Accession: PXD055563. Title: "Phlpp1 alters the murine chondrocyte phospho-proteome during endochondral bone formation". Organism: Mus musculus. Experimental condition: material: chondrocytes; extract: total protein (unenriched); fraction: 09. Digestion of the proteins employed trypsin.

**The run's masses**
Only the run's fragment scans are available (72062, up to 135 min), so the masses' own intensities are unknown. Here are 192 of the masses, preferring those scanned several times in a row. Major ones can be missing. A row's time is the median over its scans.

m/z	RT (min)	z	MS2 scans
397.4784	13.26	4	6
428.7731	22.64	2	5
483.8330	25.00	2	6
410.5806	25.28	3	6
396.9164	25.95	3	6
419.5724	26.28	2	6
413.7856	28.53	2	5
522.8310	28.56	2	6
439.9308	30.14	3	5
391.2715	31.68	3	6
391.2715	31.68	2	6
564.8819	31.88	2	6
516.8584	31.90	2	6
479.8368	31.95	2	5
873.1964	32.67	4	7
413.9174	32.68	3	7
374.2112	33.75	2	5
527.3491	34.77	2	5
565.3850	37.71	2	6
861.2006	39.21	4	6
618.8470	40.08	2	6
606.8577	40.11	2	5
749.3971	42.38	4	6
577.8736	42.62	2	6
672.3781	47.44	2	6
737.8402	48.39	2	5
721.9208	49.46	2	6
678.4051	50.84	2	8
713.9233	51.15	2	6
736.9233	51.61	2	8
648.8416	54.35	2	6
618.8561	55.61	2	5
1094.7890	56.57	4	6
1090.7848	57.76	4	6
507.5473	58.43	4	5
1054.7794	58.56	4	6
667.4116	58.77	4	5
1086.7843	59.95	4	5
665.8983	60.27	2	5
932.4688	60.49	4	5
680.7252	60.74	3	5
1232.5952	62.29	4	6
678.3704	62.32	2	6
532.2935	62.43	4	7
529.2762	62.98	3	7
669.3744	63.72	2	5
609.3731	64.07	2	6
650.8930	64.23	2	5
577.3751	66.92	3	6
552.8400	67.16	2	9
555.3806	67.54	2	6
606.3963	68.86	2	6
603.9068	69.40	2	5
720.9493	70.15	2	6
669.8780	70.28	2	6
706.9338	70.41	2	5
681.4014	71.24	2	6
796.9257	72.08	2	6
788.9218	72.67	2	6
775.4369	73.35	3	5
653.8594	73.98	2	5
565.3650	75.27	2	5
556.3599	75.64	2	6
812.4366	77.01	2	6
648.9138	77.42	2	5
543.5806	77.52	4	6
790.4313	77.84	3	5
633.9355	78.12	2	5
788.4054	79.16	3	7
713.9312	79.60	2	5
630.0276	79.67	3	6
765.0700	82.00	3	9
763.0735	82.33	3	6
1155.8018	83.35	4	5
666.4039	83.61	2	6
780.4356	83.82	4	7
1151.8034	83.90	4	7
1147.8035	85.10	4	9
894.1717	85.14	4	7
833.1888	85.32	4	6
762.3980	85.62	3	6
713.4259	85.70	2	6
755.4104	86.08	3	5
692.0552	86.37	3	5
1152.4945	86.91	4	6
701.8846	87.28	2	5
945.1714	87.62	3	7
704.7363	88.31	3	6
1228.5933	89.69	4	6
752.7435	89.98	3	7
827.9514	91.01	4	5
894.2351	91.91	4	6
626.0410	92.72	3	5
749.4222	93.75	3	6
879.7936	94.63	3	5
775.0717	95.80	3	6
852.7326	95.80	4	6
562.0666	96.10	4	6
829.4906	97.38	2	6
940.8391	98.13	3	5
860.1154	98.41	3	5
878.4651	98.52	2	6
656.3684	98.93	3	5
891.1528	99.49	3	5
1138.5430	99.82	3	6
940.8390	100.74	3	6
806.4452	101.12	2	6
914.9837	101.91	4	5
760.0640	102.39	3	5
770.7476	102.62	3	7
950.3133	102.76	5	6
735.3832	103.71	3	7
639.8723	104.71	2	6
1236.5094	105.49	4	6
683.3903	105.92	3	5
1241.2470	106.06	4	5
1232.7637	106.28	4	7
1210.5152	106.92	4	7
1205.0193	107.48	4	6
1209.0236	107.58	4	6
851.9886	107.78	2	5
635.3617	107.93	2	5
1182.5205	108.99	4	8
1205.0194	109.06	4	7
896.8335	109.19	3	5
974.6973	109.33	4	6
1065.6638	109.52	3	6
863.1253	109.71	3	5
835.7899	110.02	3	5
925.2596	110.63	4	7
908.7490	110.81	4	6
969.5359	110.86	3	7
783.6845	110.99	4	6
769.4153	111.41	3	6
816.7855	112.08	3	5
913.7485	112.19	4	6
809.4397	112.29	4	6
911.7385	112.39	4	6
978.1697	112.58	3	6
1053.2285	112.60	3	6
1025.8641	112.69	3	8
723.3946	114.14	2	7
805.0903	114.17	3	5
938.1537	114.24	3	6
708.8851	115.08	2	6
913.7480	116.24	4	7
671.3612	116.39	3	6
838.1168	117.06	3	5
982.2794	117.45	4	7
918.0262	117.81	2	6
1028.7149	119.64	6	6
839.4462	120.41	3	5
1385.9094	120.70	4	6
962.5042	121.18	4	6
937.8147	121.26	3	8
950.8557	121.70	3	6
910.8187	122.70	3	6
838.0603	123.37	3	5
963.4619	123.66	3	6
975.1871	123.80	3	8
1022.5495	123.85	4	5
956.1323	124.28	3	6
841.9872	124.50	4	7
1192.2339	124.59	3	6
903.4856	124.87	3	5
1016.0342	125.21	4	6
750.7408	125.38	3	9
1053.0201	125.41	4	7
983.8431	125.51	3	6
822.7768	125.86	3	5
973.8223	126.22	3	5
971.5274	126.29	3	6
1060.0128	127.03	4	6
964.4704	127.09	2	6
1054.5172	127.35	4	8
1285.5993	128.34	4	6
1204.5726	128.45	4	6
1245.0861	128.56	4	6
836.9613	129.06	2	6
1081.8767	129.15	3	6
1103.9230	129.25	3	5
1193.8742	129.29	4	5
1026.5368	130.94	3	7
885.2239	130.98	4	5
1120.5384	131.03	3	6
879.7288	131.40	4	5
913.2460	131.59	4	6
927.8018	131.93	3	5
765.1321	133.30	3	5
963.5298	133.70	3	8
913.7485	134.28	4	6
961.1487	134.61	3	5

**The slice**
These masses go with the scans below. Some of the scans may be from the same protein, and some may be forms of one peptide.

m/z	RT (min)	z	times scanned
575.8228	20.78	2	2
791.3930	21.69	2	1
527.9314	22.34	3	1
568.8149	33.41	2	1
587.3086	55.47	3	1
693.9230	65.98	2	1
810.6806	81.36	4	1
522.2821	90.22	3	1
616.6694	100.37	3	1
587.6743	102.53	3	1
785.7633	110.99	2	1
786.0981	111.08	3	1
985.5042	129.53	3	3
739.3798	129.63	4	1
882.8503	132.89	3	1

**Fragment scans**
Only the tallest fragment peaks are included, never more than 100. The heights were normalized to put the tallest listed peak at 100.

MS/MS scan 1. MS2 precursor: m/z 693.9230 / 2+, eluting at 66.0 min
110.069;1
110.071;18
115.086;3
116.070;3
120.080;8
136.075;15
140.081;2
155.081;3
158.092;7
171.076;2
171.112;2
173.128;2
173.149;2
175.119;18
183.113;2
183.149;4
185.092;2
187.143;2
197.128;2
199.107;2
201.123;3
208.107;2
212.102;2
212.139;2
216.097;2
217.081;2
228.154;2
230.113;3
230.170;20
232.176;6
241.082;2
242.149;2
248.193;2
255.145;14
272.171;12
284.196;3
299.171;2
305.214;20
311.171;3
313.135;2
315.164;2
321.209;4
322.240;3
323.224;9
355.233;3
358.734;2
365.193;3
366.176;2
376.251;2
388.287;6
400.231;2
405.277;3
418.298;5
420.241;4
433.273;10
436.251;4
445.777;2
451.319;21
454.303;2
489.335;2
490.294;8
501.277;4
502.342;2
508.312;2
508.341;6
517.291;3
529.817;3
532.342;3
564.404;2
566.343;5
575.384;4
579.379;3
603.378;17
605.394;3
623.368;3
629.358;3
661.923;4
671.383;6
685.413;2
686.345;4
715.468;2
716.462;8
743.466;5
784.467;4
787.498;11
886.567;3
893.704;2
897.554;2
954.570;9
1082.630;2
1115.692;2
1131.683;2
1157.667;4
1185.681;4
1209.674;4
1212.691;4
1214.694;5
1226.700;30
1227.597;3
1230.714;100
Peaks accounted for: y1 +R = 175.119; y2 +P = 272.171; y3 +Q = 400.231; y4 +T = 501.277; y6 +AV = 671.383; y7 +I = 784.467; y8 +I = 897.554; y9 +G = 954.570; b1 +[+304.2071]-Q = 433.273; b2 +G = 490.294; b3 +I = 603.378; b4 +I = 716.462; b5 +A = 787.498; b6 +V = 886.567; y1-NH3 = 158.092; y2-NH3 = 255.145; a1 = 405.277; a3 = 575.384; parent-NH3(2+) = 685.413; internal GII = 284.196; internal GIIA = 355.233; intact tag = 305.214
Sequence: [+304.2071]-QGIIAVTQPR (prob. 99%)
Protein: ATP-dependent RNA helicase DHX33 (Dhx33, Q80VY9)

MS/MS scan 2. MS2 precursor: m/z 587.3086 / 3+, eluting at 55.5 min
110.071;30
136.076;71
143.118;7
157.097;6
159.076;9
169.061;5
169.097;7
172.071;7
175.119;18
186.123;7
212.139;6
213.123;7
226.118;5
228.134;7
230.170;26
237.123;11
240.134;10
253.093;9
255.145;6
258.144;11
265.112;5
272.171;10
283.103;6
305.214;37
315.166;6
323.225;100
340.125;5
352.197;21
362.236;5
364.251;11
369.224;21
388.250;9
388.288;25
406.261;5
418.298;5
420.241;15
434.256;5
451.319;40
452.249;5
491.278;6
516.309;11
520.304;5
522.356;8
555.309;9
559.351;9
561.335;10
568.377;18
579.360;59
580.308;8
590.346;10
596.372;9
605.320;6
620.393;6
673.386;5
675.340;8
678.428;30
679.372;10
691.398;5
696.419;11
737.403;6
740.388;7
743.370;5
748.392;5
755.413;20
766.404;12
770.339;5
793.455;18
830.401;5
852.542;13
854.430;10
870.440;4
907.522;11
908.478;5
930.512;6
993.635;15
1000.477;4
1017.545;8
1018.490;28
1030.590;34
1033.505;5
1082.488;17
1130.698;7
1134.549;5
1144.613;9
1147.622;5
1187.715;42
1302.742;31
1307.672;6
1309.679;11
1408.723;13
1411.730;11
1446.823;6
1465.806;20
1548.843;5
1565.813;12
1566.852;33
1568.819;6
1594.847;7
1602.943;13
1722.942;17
Peaks accounted for: y1 +R = 175.119; y2 +P = 272.171; y3 +P = 369.224; y5 +PL = 579.360; y6 +V = 678.428; y7 +D = 793.455; y8 +H = 930.512; y9 +S = 1017.545; b1 +[+304.2071]-M[+15.9949] = 452.249; b2 +Q = 580.308; b3 +Y = 743.370; b4 +S = 830.401; b6 +HD = 1082.488; y2-NH3 = 255.145; y3-NH3 = 352.197; b2-CH4SO = 516.309; b3-CH4SO = 679.372; b4-CH4SO = 766.404; b6-CH4SO = 1018.490; internal SHD = 340.125; immonium H = 110.071; immonium Y = 136.076; intact tag = 305.214
Sequence: [+304.2071]-M[+15.9949]QYSHDVPLPPR (prob. 99%)
Protein: Protein YIF1A (Yif1a, Q91XB7)

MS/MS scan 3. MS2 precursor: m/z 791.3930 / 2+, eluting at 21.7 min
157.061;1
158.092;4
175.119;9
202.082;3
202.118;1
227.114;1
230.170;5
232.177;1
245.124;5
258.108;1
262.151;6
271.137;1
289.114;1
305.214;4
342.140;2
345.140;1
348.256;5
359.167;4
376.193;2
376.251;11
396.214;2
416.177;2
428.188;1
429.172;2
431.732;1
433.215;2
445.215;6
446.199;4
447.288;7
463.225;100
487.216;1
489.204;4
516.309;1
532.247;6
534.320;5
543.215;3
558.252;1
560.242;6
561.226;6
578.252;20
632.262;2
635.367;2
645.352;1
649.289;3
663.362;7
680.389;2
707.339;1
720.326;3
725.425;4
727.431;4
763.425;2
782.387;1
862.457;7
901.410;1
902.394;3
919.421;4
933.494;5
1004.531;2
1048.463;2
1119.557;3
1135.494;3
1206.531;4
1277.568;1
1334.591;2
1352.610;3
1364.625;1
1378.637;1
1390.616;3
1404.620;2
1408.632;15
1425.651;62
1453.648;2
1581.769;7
Peaks accounted for: y1 +R = 175.119; y2 +S = 262.151; y3 +N = 376.193; y4 +S = 463.225; y5 +N[+0.9840] = 578.252; y6 +A = 649.289; y7 +A = 720.326; y9 +QA = 919.421; y10 +E = 1048.463; y11 +S = 1135.494; y12 +A = 1206.531; b1 +[+304.2071]-A = 376.251; b2 +A = 447.288; b3 +S = 534.320; b4 +E = 663.362; b6 +QA = 862.457; b7 +A = 933.494; b8 +A = 1004.531; b9 +N[+0.9840] = 1119.557; y1-NH3 = 158.092; y2-NH3 = 245.124; y3-NH3 = 359.167; y4-H2O = 445.215; y4-NH3 = 446.199; y5-H2O = 560.242; y5-NH3 = 561.226; y6-NH3 = 632.262; y9-H2O = 901.410; y9-NH3 = 902.394; b3-H2O = 516.309; b4-H2O = 645.352; a1 = 348.256; a4 = 635.367; parent-H2O(2+) = 782.387; parent = 1581.769; internal SN = 202.082; internal EQ = 258.108; internal QAA = 271.137; internal SNS = 289.114; internal SEQ = 345.140; internal ASEQ = 416.177; intact tag = 305.214
Sequence: [+304.2071]-AASEQAAAN[+0.9840]SNSR (prob. 99%)
Protein: Lipase maturation factor 2 (Lmf2, Q8C3X8)

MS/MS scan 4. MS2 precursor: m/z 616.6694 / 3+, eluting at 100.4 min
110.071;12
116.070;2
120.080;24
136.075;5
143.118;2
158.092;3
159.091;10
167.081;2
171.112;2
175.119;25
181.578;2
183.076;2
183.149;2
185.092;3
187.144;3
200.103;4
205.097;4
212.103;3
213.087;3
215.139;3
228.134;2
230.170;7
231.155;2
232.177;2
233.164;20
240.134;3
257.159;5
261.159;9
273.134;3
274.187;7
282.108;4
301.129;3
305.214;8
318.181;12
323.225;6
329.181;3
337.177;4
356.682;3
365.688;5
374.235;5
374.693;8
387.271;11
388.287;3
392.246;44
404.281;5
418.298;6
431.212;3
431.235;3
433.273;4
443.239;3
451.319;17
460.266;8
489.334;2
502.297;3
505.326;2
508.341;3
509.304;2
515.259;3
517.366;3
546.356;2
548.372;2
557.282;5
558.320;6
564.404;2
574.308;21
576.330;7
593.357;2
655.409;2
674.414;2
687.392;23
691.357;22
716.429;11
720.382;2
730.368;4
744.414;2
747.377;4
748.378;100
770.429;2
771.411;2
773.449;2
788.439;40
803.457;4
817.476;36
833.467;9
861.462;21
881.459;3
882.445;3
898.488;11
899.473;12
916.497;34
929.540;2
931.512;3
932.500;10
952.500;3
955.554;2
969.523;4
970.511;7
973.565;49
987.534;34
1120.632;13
Peaks accounted for: y1 +R = 175.119; y2 +V = 274.187; y3 +W = 460.266; y4 +N = 574.308; y5 +L = 687.392; y6 +T = 788.439; y7 +Q = 916.497; y8 +A = 987.534; b1 +[+304.2071]-S = 392.246; b3 +PS = 576.330; b4 +N[+0.9840] = 691.357; b5 +G = 748.378; b6 +L = 861.462; b7 +A = 932.500; y1-NH3 = 158.092; y2-NH3 = 257.159; y3-NH3 = 443.239; y4-NH3 = 557.282; y6-H2O = 770.429; y6-NH3 = 771.411; y7-H2O = 898.488; y7-NH3 = 899.473; y8-H2O = 969.523; y8-NH3 = 970.511; b3-H2O = 558.320; b5-H2O = 730.368; a5 = 720.382; a6 = 833.467; internal GL-CO = 143.118; internal PS-H2O = 167.081; internal GL = 171.112; internal PS = 185.092; internal TL-CO = 187.144; internal AQ = 200.103; internal TL = 215.139; internal LN = 228.134; internal NW-CO = 273.134; internal NW = 301.129; internal TLN = 329.181; internal TLNW = 515.259; immonium W = 159.091; intact tag = 305.214
Sequence: [+304.2071]-SPSN[+0.9840]GLAQTLNWVR (prob. 99%)
Protein: Lipase maturation factor 2 (Lmf2, Q8C3X8)

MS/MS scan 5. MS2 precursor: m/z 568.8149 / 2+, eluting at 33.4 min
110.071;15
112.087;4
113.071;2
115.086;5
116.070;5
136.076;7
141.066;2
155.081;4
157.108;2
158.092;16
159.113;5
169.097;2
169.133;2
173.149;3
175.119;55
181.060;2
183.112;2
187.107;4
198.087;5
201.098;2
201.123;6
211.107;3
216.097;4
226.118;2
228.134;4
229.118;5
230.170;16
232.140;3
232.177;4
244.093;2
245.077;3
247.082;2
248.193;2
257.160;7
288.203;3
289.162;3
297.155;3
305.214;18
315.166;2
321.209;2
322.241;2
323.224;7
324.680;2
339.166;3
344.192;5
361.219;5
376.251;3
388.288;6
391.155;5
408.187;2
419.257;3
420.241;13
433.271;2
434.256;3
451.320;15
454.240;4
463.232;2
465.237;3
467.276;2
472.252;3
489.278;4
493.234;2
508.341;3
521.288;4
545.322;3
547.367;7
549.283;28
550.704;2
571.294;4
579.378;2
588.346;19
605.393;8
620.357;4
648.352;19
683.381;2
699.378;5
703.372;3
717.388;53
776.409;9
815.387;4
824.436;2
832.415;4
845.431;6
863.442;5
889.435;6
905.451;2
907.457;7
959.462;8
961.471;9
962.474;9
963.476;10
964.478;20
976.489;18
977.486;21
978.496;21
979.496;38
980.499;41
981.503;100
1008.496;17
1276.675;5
Peaks accounted for: y1 +R = 175.119; y3 +SV = 361.219; y4 +Q = 489.278; y5 +V = 588.346; y6 +E = 717.388; b1 +[+304.2071]-D = 420.241; b2 +E = 549.283; b3 +V = 648.352; b4 +Q = 776.409; b5 +S = 863.442; y1-H2O = 157.108; y1-NH3 = 158.092; y2-NH3 = 257.160; y3-NH3 = 344.192; y4-NH3 = 472.252; y6-H2O = 699.378; b5-H2O = 845.431; a2 = 521.288; a3 = 620.357; internal VQS-H2O = 297.155; internal VQS = 315.166; immonium R-NH3 = 112.087; intact tag = 305.214
Sequence: [+304.2071]-DEVQSVR (prob. 99%)
Protein: ATP-dependent RNA helicase DHX33 (Dhx33, Q80VY9)

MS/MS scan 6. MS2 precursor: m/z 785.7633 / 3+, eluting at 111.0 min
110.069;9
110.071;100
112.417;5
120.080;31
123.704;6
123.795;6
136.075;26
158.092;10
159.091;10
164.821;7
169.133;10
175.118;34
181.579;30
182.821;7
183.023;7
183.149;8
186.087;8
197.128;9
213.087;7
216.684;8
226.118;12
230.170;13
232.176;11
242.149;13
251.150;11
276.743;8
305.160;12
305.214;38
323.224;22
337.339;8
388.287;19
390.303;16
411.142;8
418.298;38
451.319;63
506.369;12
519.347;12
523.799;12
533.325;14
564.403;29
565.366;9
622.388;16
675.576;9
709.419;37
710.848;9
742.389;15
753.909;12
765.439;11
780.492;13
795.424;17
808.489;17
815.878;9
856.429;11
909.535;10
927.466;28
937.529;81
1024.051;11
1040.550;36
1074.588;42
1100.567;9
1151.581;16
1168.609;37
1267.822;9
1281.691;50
Peaks accounted for: y1 +R = 175.118; y6 = 742.389; y7 +N = 856.429; y8 +A = 927.466; y9 +L = 1040.550; y10 +Q = 1168.609; y11 +L = 1281.691; b1 +[+304.2071]-L = 418.298; b2 +F = 565.366; b3 +G = 622.388; b4 +S = 709.419; b5 +V = 808.489; b6 +E = 937.529; b7 +H = 1074.588; y1-NH3 = 158.092; y2-NH3 = 305.160; y10-NH3 = 1151.581; a1 = 390.303; a5 = 780.492; a6 = 909.535; internal AN = 186.087; internal LQ = 242.149; internal HL = 251.150; immonium H = 110.071; immonium F = 120.080; immonium Y = 136.075; intact tag = 305.214
Sequence: [+304.2071]-LFGSVEHLQLANSYGLFR (prob. 99%)
Protein: Lipase maturation factor 2 (Lmf2, Q8C3X8)

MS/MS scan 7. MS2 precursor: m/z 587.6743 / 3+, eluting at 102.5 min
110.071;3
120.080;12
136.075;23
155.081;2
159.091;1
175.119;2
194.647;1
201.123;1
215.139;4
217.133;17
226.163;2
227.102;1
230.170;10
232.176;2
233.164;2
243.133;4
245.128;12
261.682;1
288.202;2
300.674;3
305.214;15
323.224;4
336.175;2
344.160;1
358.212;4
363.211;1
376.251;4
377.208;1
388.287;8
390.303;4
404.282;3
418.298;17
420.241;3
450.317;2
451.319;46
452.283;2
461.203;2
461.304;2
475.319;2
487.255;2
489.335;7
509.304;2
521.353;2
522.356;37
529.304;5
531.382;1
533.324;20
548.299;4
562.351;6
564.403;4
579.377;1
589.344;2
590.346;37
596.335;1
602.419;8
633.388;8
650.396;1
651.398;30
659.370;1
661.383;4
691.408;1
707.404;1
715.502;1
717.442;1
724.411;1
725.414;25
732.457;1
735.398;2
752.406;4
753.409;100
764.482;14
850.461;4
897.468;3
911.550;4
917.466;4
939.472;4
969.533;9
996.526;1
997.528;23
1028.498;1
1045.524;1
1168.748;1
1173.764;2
Peaks accounted for: y1 +K[+304.2071] = 451.319; y1(2+) = 226.163; y2 +A = 522.356; y2(2+) = 261.682; y3 +E = 651.398; y4 +L = 764.482; y5 +F = 911.550; b1 +[+304.2071]-L = 418.298; b2 +N[+0.9840] = 533.324; b3 +G = 590.346; b4 +Y = 753.409; b5 +P = 850.461; b6 +F = 997.528; y3-H2O = 633.388; b4-H2O = 735.398; a1 = 390.303; a3 = 562.351; a4 = 725.414; a6 = 969.533; internal LE-CO = 215.139; internal PF-CO = 217.133; internal LE = 243.133; internal PF = 245.128; internal PFL = 358.212; internal PFLE = 487.255; immonium F = 120.080; immonium Y = 136.075; intact tag = 305.214
Sequence: [+304.2071]-LN[+0.9840]GYPFLEAK[+304.2071] (prob. 99%)
Protein: H(+)/Cl(-) exchange transporter 5 (Clcn5, Q9WVD4)

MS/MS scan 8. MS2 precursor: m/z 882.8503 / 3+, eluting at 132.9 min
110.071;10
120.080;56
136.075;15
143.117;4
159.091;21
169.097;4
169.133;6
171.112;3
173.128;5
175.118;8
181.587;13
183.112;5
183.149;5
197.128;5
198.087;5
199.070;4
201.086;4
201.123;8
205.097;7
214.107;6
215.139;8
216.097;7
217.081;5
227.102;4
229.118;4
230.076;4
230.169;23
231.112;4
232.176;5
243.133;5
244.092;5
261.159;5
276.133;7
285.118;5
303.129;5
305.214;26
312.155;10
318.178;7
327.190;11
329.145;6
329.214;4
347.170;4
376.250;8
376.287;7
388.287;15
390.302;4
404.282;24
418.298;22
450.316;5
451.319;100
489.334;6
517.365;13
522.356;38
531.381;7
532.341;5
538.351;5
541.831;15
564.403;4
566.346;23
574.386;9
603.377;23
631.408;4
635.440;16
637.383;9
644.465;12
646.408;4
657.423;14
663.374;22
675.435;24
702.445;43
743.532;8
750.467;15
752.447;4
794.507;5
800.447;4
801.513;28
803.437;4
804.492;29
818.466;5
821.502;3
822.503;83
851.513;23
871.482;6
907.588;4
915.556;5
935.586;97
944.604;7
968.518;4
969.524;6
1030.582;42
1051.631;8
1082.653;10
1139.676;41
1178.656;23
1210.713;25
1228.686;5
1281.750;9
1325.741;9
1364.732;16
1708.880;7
Peaks accounted for: y1 +K[+304.2071] = 451.319; y2 +A = 522.356; y3 +L = 635.440; y4 +D = 750.467; y5 +T = 851.513; y7 +SL = 1051.631; b1 +[+304.2071]-V = 404.282; b2 +L = 517.365; b3 +G = 574.386; b4 +T = 675.435; b5 +F = 822.503; b6 +L = 935.586; b7 +F = 1082.653; b8 +G = 1139.676; b9 +A = 1210.713; b10 +A = 1281.750; b4-H2O = 657.423; b5-H2O = 804.492; a1 = 376.287; a5 = 794.507; a6 = 907.588; internal LG-CO = 143.117; internal LG = 171.112; internal SL-CO = 173.128; internal SL-H2O = 183.112; internal LT-H2O = 197.128; internal SQ-H2O = 198.087; internal TD-H2O = 199.070; internal SL = 201.123; internal FG = 205.097; internal LT = 215.139; internal SQ = 216.097; internal TD = 217.081; internal DL = 229.118; internal FL = 261.159; internal FGA = 276.133; internal SQS-H2O = 285.118; internal SQS = 303.129; internal LFG = 318.178; internal FGAA = 347.170; immonium F = 120.080; intact tag = 305.214
Sequence: [+304.2071]-VLGTFLFGAAVSQSLTDLAK[+304.2071] (prob. 99%)
Protein: Phospholipid phosphatase 2 (Plpp2, Q9DAX2)
Likely co-fragmented peptide: [+304.2071]-LNAVVNDFWAEISESVDK[+304.2071], charge 3, m/z 882.14; its peaks: b2 = 532.341; y2 = 566.346; b3 = 603.377; b4 = 702.445; y4 = 752.447; b5 = 801.513; b6 = 915.556; y6 = 968.518; b7 = 1030.582

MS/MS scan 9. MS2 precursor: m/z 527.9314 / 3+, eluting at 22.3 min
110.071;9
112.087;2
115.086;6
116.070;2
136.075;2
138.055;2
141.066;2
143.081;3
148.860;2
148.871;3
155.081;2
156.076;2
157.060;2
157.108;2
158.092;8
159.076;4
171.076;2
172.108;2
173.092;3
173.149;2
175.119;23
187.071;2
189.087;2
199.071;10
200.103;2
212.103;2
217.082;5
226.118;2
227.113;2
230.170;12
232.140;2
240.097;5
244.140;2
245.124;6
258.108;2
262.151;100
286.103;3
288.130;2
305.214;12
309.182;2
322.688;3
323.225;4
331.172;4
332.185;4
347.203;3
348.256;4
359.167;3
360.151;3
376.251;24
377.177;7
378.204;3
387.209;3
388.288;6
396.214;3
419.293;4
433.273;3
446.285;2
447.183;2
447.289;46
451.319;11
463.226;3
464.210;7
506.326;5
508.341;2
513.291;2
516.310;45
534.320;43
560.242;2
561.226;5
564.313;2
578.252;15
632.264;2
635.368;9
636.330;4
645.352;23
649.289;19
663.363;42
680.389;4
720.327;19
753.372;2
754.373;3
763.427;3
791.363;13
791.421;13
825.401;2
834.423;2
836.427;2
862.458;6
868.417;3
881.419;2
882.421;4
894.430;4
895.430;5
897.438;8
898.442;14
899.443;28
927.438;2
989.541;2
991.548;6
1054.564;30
The same neutral mass as scan 3, at another charge. A modification may sit on another residue here, which would move the fragments between the two sites. The peaks in common include that scan's b3, b4, b6, y1, y2, y5, y6 and y7.
Peaks accounted for: y1 +R = 175.119; y2 +S = 262.151; y3 +N[+0.9840] = 377.177; y4 +S = 464.210; y5 +N = 578.252; y6 +A = 649.289; y7 +A = 720.327; y8 +A = 791.363; b1 +[+304.2071]-A = 376.251; b2 +A = 447.289; b3 +S = 534.320; b4 +E = 663.363; b5 +Q = 791.421; b6 +A = 862.458; y1-H2O = 157.108; y1-NH3 = 158.092; y2-H2O = 244.140; y2-NH3 = 245.124; y3-H2O = 359.167; y3-NH3 = 360.151; y4-NH3 = 447.183; y5-H2O = 560.242; y5-NH3 = 561.226; y6-NH3 = 632.264; b3-H2O = 516.310; b4-H2O = 645.352; a1 = 348.256; a2 = 419.293; a3 = 506.326; a4 = 635.368; a5 = 763.427; internal AA-CO = 115.086; internal AS-H2O = 141.066; internal AA = 143.081; internal AS = 159.076; internal QA-CO = 172.108; internal SE-CO = 189.087; internal SE-H2O = 199.071; internal QA = 200.103; internal SE = 217.082; internal EQ-H2O = 240.097; internal EQ = 258.108; immonium R-NH3 = 112.087; intact tag = 305.214
Sequence: [+304.2071]-AASEQAAANSN[+0.9840]SR (prob. 99%)
Protein: Lipase maturation factor 2 (Lmf2, Q8C3X8)

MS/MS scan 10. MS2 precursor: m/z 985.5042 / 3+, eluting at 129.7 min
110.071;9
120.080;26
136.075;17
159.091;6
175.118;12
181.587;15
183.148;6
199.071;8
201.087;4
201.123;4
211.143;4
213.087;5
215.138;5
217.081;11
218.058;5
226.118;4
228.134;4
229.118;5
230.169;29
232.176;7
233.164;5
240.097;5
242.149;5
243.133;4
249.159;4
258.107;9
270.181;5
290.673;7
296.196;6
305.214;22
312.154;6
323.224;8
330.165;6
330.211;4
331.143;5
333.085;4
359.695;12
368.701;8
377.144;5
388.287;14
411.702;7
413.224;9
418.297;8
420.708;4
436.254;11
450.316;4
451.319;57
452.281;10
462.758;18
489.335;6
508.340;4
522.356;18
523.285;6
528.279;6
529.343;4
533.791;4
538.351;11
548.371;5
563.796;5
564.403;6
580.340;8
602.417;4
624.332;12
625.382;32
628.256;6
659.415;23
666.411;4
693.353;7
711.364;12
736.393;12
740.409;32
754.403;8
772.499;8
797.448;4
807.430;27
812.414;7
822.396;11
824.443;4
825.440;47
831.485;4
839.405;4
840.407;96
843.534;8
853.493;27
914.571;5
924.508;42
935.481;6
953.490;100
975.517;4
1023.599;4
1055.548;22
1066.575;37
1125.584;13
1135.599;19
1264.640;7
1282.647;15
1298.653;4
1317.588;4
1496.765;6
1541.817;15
Peaks accounted for: y1 +K[+304.2071] = 451.319; y2 +S = 538.351; y3 +S = 625.382; y4 +D = 740.409; y5 +L = 853.493; y7 +GL = 1023.599; y9 +DC[+57.0215] = 1298.653; b1 +[+304.2071]-M = 436.254; b2 +S = 523.285; b3 +T = 624.332; b4 +S = 711.364; b5 +E = 840.407; b6 +L = 953.490; b7 +I = 1066.575; b9 +SE = 1282.647; b4-H2O = 693.353; b5-H2O = 822.396; b6-H2O = 935.481; b8-H2O = 1135.599; b9-H2O = 1264.640; a5 = 812.414; internal SE-H2O = 199.071; internal IS = 201.123; internal EL-CO = 215.138; internal SE = 217.081; internal C[+57.0215]G = 218.058; internal LD = 229.118; internal EL = 243.133; internal SEL-H2O = 312.154; internal SEL = 330.165; internal C[+57.0215]GL = 331.143; internal DC[+57.0215]G = 333.085; internal FND = 377.144; immonium F = 120.080; intact tag = 305.214
Sequence: [+304.2071]-MSTSELISELFNDC[+57.0215]GLLDSSK[+304.2071] (prob. 99%)
Protein: H(+)/Cl(-) exchange transporter 5 (Clcn5, Q9WVD4)

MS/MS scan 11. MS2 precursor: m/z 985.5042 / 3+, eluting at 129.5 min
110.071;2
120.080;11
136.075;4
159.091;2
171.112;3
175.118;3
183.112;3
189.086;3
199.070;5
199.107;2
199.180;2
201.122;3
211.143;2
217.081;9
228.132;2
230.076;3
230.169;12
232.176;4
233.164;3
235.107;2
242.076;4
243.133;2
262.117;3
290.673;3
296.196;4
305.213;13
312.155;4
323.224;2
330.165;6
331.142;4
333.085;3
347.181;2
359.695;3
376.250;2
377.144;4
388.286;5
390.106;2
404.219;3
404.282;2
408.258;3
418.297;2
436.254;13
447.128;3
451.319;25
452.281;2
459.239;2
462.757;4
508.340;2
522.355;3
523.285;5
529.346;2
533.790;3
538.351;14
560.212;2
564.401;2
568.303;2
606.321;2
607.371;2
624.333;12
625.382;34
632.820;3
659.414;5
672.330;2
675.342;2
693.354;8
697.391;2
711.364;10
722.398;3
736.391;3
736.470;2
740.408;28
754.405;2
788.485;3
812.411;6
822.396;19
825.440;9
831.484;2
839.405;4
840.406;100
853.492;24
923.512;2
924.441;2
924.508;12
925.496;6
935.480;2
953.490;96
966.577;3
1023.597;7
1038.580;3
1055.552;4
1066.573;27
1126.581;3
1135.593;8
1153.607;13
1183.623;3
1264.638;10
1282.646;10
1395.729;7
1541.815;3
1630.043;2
Same precursor as scan 10 and at about the same time. Shared peaks include that scan's b7, b9, y1, y2, y3, y4, y5 and y7.
Peaks accounted for: y1 +K[+304.2071] = 451.319; y2 +S = 538.351; y3 +S = 625.382; y4 +D = 740.408; y5 +L = 853.492; y6 +L = 966.577; y7 +G = 1023.597; y8 +C[+57.0215] = 1183.623; b1 +[+304.2071]-M = 436.254; b2 +S = 523.285; b3 +T = 624.333; b4 +S = 711.364; b5 +E = 840.406; b6 +L = 953.490; b7 +I = 1066.573; b8 +S = 1153.607; b9 +E = 1282.646; b10 +L = 1395.729; y3-H2O = 607.371; y4-H2O = 722.398; b3-H2O = 606.321; b4-H2O = 693.354; b5-H2O = 822.396; b6-H2O = 935.480; b8-H2O = 1135.593; b9-H2O = 1264.638; a1 = 408.258; a5 = 812.411; a6 = 925.496; a7 = 1038.580; internal GL = 171.112; internal IS-H2O = 183.112; internal ST = 189.086; internal SE-H2O = 199.070; internal IS = 201.122; internal SE = 217.081; internal ND = 230.076; internal EL = 243.133; internal FN = 262.117; internal SEL-H2O = 312.155; internal SEL = 330.165; internal C[+57.0215]GL = 331.142; internal DC[+57.0215]G = 333.085; internal FND = 377.144; internal NDC[+57.0215] = 390.106; internal NDC[+57.0215]G = 447.128; immonium F = 120.080; intact tag = 305.213
Sequence: [+304.2071]-MSTSELISELFNDC[+57.0215]GLLDSSK[+304.2071] (prob. 99%)
Protein: H(+)/Cl(-) exchange transporter 5 (Clcn5, Q9WVD4)

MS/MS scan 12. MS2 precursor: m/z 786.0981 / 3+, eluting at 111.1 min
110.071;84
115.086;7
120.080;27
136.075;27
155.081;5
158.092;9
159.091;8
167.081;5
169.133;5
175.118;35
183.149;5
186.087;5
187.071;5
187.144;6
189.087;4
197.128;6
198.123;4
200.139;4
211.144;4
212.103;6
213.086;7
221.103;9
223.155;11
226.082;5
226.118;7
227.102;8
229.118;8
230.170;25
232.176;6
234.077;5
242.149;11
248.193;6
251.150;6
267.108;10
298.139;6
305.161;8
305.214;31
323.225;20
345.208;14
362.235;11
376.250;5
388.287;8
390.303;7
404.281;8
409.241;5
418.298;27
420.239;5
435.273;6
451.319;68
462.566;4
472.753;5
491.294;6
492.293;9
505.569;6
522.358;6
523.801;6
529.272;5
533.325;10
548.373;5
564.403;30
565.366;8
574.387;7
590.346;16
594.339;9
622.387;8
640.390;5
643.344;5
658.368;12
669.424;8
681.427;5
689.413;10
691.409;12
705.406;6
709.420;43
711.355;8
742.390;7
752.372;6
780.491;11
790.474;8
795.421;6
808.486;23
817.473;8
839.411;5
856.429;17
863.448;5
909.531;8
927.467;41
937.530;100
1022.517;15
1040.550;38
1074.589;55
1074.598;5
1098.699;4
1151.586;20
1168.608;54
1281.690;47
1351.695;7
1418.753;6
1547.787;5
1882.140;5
Peaks accounted for: y1 +R = 175.118; y3 +LF = 435.273; y4 +G = 492.293; y6 +SY = 742.390; y7 +N = 856.429; y8 +A = 927.467; y9 +L = 1040.550; y10 +Q = 1168.608; y11 +L = 1281.690; y12 +H = 1418.753; y13 +E = 1547.787; b1 +[+304.2071]-L = 418.298; b2 +F = 565.366; b3 +G = 622.387; b4 +S = 709.420; b5 +V = 808.486; b6 +E = 937.530; b7 +H = 1074.589; b8(2+) +L = 594.339; b9(2+) +Q = 658.368; y1-NH3 = 158.092; y2-NH3 = 305.161; y7-NH3 = 839.411; y10-NH3 = 1151.586; b4-H2O = 691.409; b5-H2O = 790.474; a1 = 390.303; a4 = 681.427; a5 = 780.491; a6 = 909.531; internal AN = 186.087; internal HL-CO = 223.155; internal VE = 229.118; internal LQ = 242.149; internal HL = 251.150; internal EH = 267.108; immonium H = 110.071; immonium F = 120.080; immonium Y = 136.075; intact tag = 305.214
Sequence: [+304.2071]-LFGSVEHLQLANSYGLFR picked at isotope +1 (prob. 99%)
Protein: Lipase maturation factor 2 (Lmf2, Q8C3X8)

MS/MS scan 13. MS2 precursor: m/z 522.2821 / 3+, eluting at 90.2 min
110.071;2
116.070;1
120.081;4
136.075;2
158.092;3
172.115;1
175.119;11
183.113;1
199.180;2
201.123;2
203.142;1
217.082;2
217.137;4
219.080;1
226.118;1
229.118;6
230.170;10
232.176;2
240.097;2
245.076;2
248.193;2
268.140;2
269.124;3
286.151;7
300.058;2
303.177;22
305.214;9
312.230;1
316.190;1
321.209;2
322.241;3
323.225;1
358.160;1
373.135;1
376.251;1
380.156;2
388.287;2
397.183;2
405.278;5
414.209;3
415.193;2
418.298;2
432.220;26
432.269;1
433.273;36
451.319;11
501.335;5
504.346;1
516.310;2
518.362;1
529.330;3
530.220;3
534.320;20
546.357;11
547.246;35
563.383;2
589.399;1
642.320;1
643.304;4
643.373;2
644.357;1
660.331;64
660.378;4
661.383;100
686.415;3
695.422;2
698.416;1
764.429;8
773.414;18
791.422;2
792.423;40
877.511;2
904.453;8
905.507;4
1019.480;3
Peaks accounted for: y1 +R = 175.119; y2 +Q = 303.177; y3 +E = 432.220; y4 +D = 547.246; y5 +L = 660.331; y6 +I = 773.414; y7 +M = 904.453; y8 +D = 1019.480; b1 +[+304.2071]-Q = 433.273; b2 +L = 546.357; b3 +D = 661.383; b4 +M = 792.423; b5 +I = 905.507; y1-NH3 = 158.092; y2-NH3 = 286.151; y3-H2O = 414.209; y3-NH3 = 415.193; y4-NH3 = 530.220; y5-H2O = 642.320; y5-NH3 = 643.304; b2-NH3 = 529.330; b3-H2O = 643.373; b3-NH3 = 644.357; a1 = 405.278; a2 = 518.362; a4 = 764.429; a5 = 877.511; internal LD-CO = 201.123; internal DE-CO = 217.082; internal LD = 229.118; internal DE = 245.076; internal LDE = 358.160; internal DEQ = 373.135; intact tag = 305.214
Sequence: [+304.2071]-QLDMILDEQR (prob. 99%)
Protein: Protein ERGIC-53 (Lman1, Q9D0F3)

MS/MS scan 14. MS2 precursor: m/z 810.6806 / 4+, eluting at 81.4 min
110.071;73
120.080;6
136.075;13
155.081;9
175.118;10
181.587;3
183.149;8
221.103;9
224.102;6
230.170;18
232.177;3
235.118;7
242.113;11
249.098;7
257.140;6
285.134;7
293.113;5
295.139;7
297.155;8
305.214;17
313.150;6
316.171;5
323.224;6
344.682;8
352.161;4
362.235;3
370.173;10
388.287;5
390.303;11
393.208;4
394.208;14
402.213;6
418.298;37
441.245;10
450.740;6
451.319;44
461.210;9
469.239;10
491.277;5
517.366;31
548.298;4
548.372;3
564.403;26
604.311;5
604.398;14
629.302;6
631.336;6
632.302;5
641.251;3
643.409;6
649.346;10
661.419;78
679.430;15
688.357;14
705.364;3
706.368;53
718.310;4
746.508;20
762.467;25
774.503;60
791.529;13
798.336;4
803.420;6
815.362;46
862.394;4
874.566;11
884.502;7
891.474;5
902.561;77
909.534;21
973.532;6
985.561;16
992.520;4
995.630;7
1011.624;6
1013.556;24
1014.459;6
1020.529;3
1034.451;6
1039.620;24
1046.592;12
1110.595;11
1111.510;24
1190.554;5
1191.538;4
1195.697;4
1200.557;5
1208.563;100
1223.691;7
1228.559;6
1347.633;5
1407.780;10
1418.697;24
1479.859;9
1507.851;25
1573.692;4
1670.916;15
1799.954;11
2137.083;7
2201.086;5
Peaks accounted for: y1 +K[+304.2071] = 451.319; y2 +I = 564.403; y3 +D = 679.430; y5 +FM[+15.9949] = 973.532; y6 +H = 1110.595; y17 = 2201.086; b1 +[+304.2071]-L = 418.298; b2 +V = 517.366; b3 +S = 604.398; b4 +G = 661.419; b5 +I = 774.503; b6 +Q = 902.561; b7 +H = 1039.620; b13 = 1507.851; b14 +Y = 1670.916; b15 +E = 1799.954; y4-CH4SO = 762.467; y5-CH4SO = 909.534; y6-CH4SO = 1046.592; y17-CH4SO = 2137.083; b4-H2O = 643.409; b15-H2O(2+) = 891.474; b17-H2O(2+) = 992.520; a1 = 390.303; a5 = 746.508; a6 = 874.566; a7 = 1011.624; a13 = 1479.859; internal PG = 155.081; internal PGS-H2O = 224.102; internal HP = 235.118; internal PGS = 242.113; internal HF-CO = 257.140; internal HF = 285.134; internal YE = 293.113; internal PGSA = 313.150; internal PGSAG = 370.173; internal PGSAGV = 469.239; immonium H = 110.071; immonium F = 120.080; immonium Y = 136.075; intact tag = 305.214
Sequence: [+304.2071]-LVSGIQHPGSAGVYETTQHFM[+15.9949]DIK[+304.2071] (prob. 99%)
Protein: Protein ERGIC-53 (Lman1, Q9D0F3)
Likely co-fragmented peptide: [+304.2071]-GEGTGPPLPLPPAQPGAEGGGDR, charge 3, m/z 811.09; its peaks: y1 = 175.118; y5 = 461.210; b2 = 491.277; b3 = 548.298; b4 = 649.346; b5 = 706.368; y8 = 718.310; b6 = 803.420; y9 = 815.362; b8 = 1013.556; y11 = 1014.459; y12 = 1111.510; y13 = 1208.563; b10 = 1223.691; y15 = 1418.697

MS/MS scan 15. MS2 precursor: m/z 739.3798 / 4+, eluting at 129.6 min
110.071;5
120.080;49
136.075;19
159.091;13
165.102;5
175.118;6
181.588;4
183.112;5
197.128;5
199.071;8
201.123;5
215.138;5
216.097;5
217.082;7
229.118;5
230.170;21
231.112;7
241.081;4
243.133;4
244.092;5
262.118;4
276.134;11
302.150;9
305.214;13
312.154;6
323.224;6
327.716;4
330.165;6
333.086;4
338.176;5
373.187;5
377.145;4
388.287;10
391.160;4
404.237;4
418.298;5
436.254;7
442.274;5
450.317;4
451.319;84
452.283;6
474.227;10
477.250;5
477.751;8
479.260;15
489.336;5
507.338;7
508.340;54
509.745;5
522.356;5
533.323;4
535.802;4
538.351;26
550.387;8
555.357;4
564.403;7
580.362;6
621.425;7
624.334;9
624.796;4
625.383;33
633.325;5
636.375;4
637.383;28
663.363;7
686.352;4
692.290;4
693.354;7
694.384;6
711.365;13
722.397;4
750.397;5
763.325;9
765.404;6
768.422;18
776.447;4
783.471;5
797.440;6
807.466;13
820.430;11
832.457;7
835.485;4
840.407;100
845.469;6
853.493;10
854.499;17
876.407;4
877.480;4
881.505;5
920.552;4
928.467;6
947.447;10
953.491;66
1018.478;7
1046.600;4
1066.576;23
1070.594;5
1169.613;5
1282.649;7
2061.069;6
The same neutral mass as scan 10, at another charge and at about the same time. Recurring here: that scan's b5, b6, b7, b9, y1, y2, y3 and y5.
Peaks accounted for: y1 +K[+304.2071] = 451.319; y2 +S = 538.351; y3 +S = 625.383; y5 +LD = 853.493; b1 +[+304.2071]-M = 436.254; b3 +ST = 624.334; b4 +S = 711.365; b5 +E = 840.407; b6 +L = 953.491; b7 +I = 1066.576; b9 +SE = 1282.649; y4-H2O = 722.397; y5-H2O = 835.485; b4-H2O = 693.354; internal IS-H2O = 183.112; internal SE-H2O = 199.071; internal IS = 201.123; internal EL-CO = 215.138; internal SE = 217.082; internal LD = 229.118; internal EL = 243.133; internal FN = 262.118; internal SEL-H2O = 312.154; internal SEL = 330.165; internal DC[+57.0215]G = 333.086; internal FND = 377.145; immonium F = 120.080; intact tag = 305.214
Sequence: [+304.2071]-MSTSELISELFNDC[+57.0215]GLLDSSK[+304.2071] (prob. 99%)
Protein: H(+)/Cl(-) exchange transporter 5 (Clcn5, Q9WVD4)

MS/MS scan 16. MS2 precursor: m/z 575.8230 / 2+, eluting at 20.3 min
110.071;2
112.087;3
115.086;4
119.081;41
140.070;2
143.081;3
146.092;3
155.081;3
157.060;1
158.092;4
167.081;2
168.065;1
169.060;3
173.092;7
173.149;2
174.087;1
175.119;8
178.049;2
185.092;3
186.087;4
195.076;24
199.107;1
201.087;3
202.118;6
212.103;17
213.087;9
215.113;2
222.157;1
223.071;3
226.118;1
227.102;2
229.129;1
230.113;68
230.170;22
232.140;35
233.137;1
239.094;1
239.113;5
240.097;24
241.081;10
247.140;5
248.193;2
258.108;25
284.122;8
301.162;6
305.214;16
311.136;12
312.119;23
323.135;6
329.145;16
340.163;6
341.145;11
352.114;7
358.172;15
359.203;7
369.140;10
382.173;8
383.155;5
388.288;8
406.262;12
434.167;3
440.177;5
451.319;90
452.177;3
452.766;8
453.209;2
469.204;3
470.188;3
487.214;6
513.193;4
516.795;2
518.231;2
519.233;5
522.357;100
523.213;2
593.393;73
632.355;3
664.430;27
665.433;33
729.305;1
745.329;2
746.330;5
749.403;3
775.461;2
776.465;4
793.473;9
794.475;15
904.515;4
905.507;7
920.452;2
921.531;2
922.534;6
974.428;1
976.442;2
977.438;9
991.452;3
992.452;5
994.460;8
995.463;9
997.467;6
Peaks accounted for: y1 +K[+304.2071] = 451.319; y2 +A = 522.357; y3 +A = 593.393; y4 +A = 664.430; y5 +E = 793.473; y6 +Q = 921.531; b2 +TQ = 230.113; b3 +Q = 358.172; b4 +E = 487.214; y5-H2O = 775.461; b2-H2O = 212.103; b2-NH3 = 213.087; b3-H2O = 340.163; b3-NH3 = 341.145; b4-H2O = 469.204; b4-NH3 = 470.188; a2 = 202.118; internal AA-CO = 115.086; internal AA = 143.081; internal EA-CO = 173.092; internal EA = 201.087; internal QE-H2O = 240.097; internal QE = 258.108; internal QEA-H2O = 311.136; internal QEA = 329.145; intact tag = 305.214
Sequence: TQQEAAAK[+304.2071] (prob. 99%)
Protein: Protein ERGIC-53 (Lman1, Q9D0F3)

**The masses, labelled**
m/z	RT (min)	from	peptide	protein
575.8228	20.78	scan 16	TQQEAAAK[+304.2071]	Lman1
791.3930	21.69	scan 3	[+304.2071]-AASEQAAAN[+0.9840]SNSR	Lmf2
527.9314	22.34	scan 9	[+304.2071]-AASEQAAANSN[+0.9840]SR	Lmf2
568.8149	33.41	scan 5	[+304.2071]-DEVQSVR	Dhx33
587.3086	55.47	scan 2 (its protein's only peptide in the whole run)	[+304.2071]-M[+15.9949]QYSHDVPLPPR	Yif1a (rests on one peptide)
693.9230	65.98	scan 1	[+304.2071]-QGIIAVTQPR	Dhx33
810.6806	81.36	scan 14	[+304.2071]-LVSGIQHPGSAGVYETTQHFM[+15.9949]DIK[+304.2071]	Lman1
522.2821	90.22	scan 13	[+304.2071]-QLDMILDEQR	Lman1
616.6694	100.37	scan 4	[+304.2071]-SPSN[+0.9840]GLAQTLNWVR	Lmf2
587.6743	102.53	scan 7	[+304.2071]-LN[+0.9840]GYPFLEAK[+304.2071]	Clcn5
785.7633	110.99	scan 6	[+304.2071]-LFGSVEHLQLANSYGLFR	Lmf2
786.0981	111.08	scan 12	[+304.2071]-LFGSVEHLQLANSYGLFR picked at isotope +1	Lmf2
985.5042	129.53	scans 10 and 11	[+304.2071]-MSTSELISELFNDC[+57.0215]GLLDSSK[+304.2071]	Clcn5
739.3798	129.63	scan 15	[+304.2071]-MSTSELISELFNDC[+57.0215]GLLDSSK[+304.2071]	Clcn5
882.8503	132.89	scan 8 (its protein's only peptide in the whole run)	[+304.2071]-VLGTFLFGAAVSQSLTDLAK[+304.2071]	Plpp2 (rests on one peptide)

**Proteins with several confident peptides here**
- Scans 1 and 5: 2 peptides of ATP-dependent RNA helicase DHX33 (Dhx33, Q80VY9). These scans cover residues 110-119 and 534-540 of its 698 residues.
- Scans 3, 4, 6, 9 and 12: 3 peptides of Lipase maturation factor 2 (Lmf2, Q8C3X8). These scans cover residues 438-455, 613-626 and 681-693 of its 702 residues.
- Scans 7, 10, 11 and 15: 2 peptides of H(+)/Cl(-) exchange transporter 5 (Clcn5, Q9WVD4). These scans cover residues 449-469 and 634-643 of its 816 residues.
- Scans 13, 14 and 16: 3 peptides of Protein ERGIC-53 (Lman1, Q9D0F3). These scans cover residues 359-368, 424-447 and 507-514 of its 517 residues.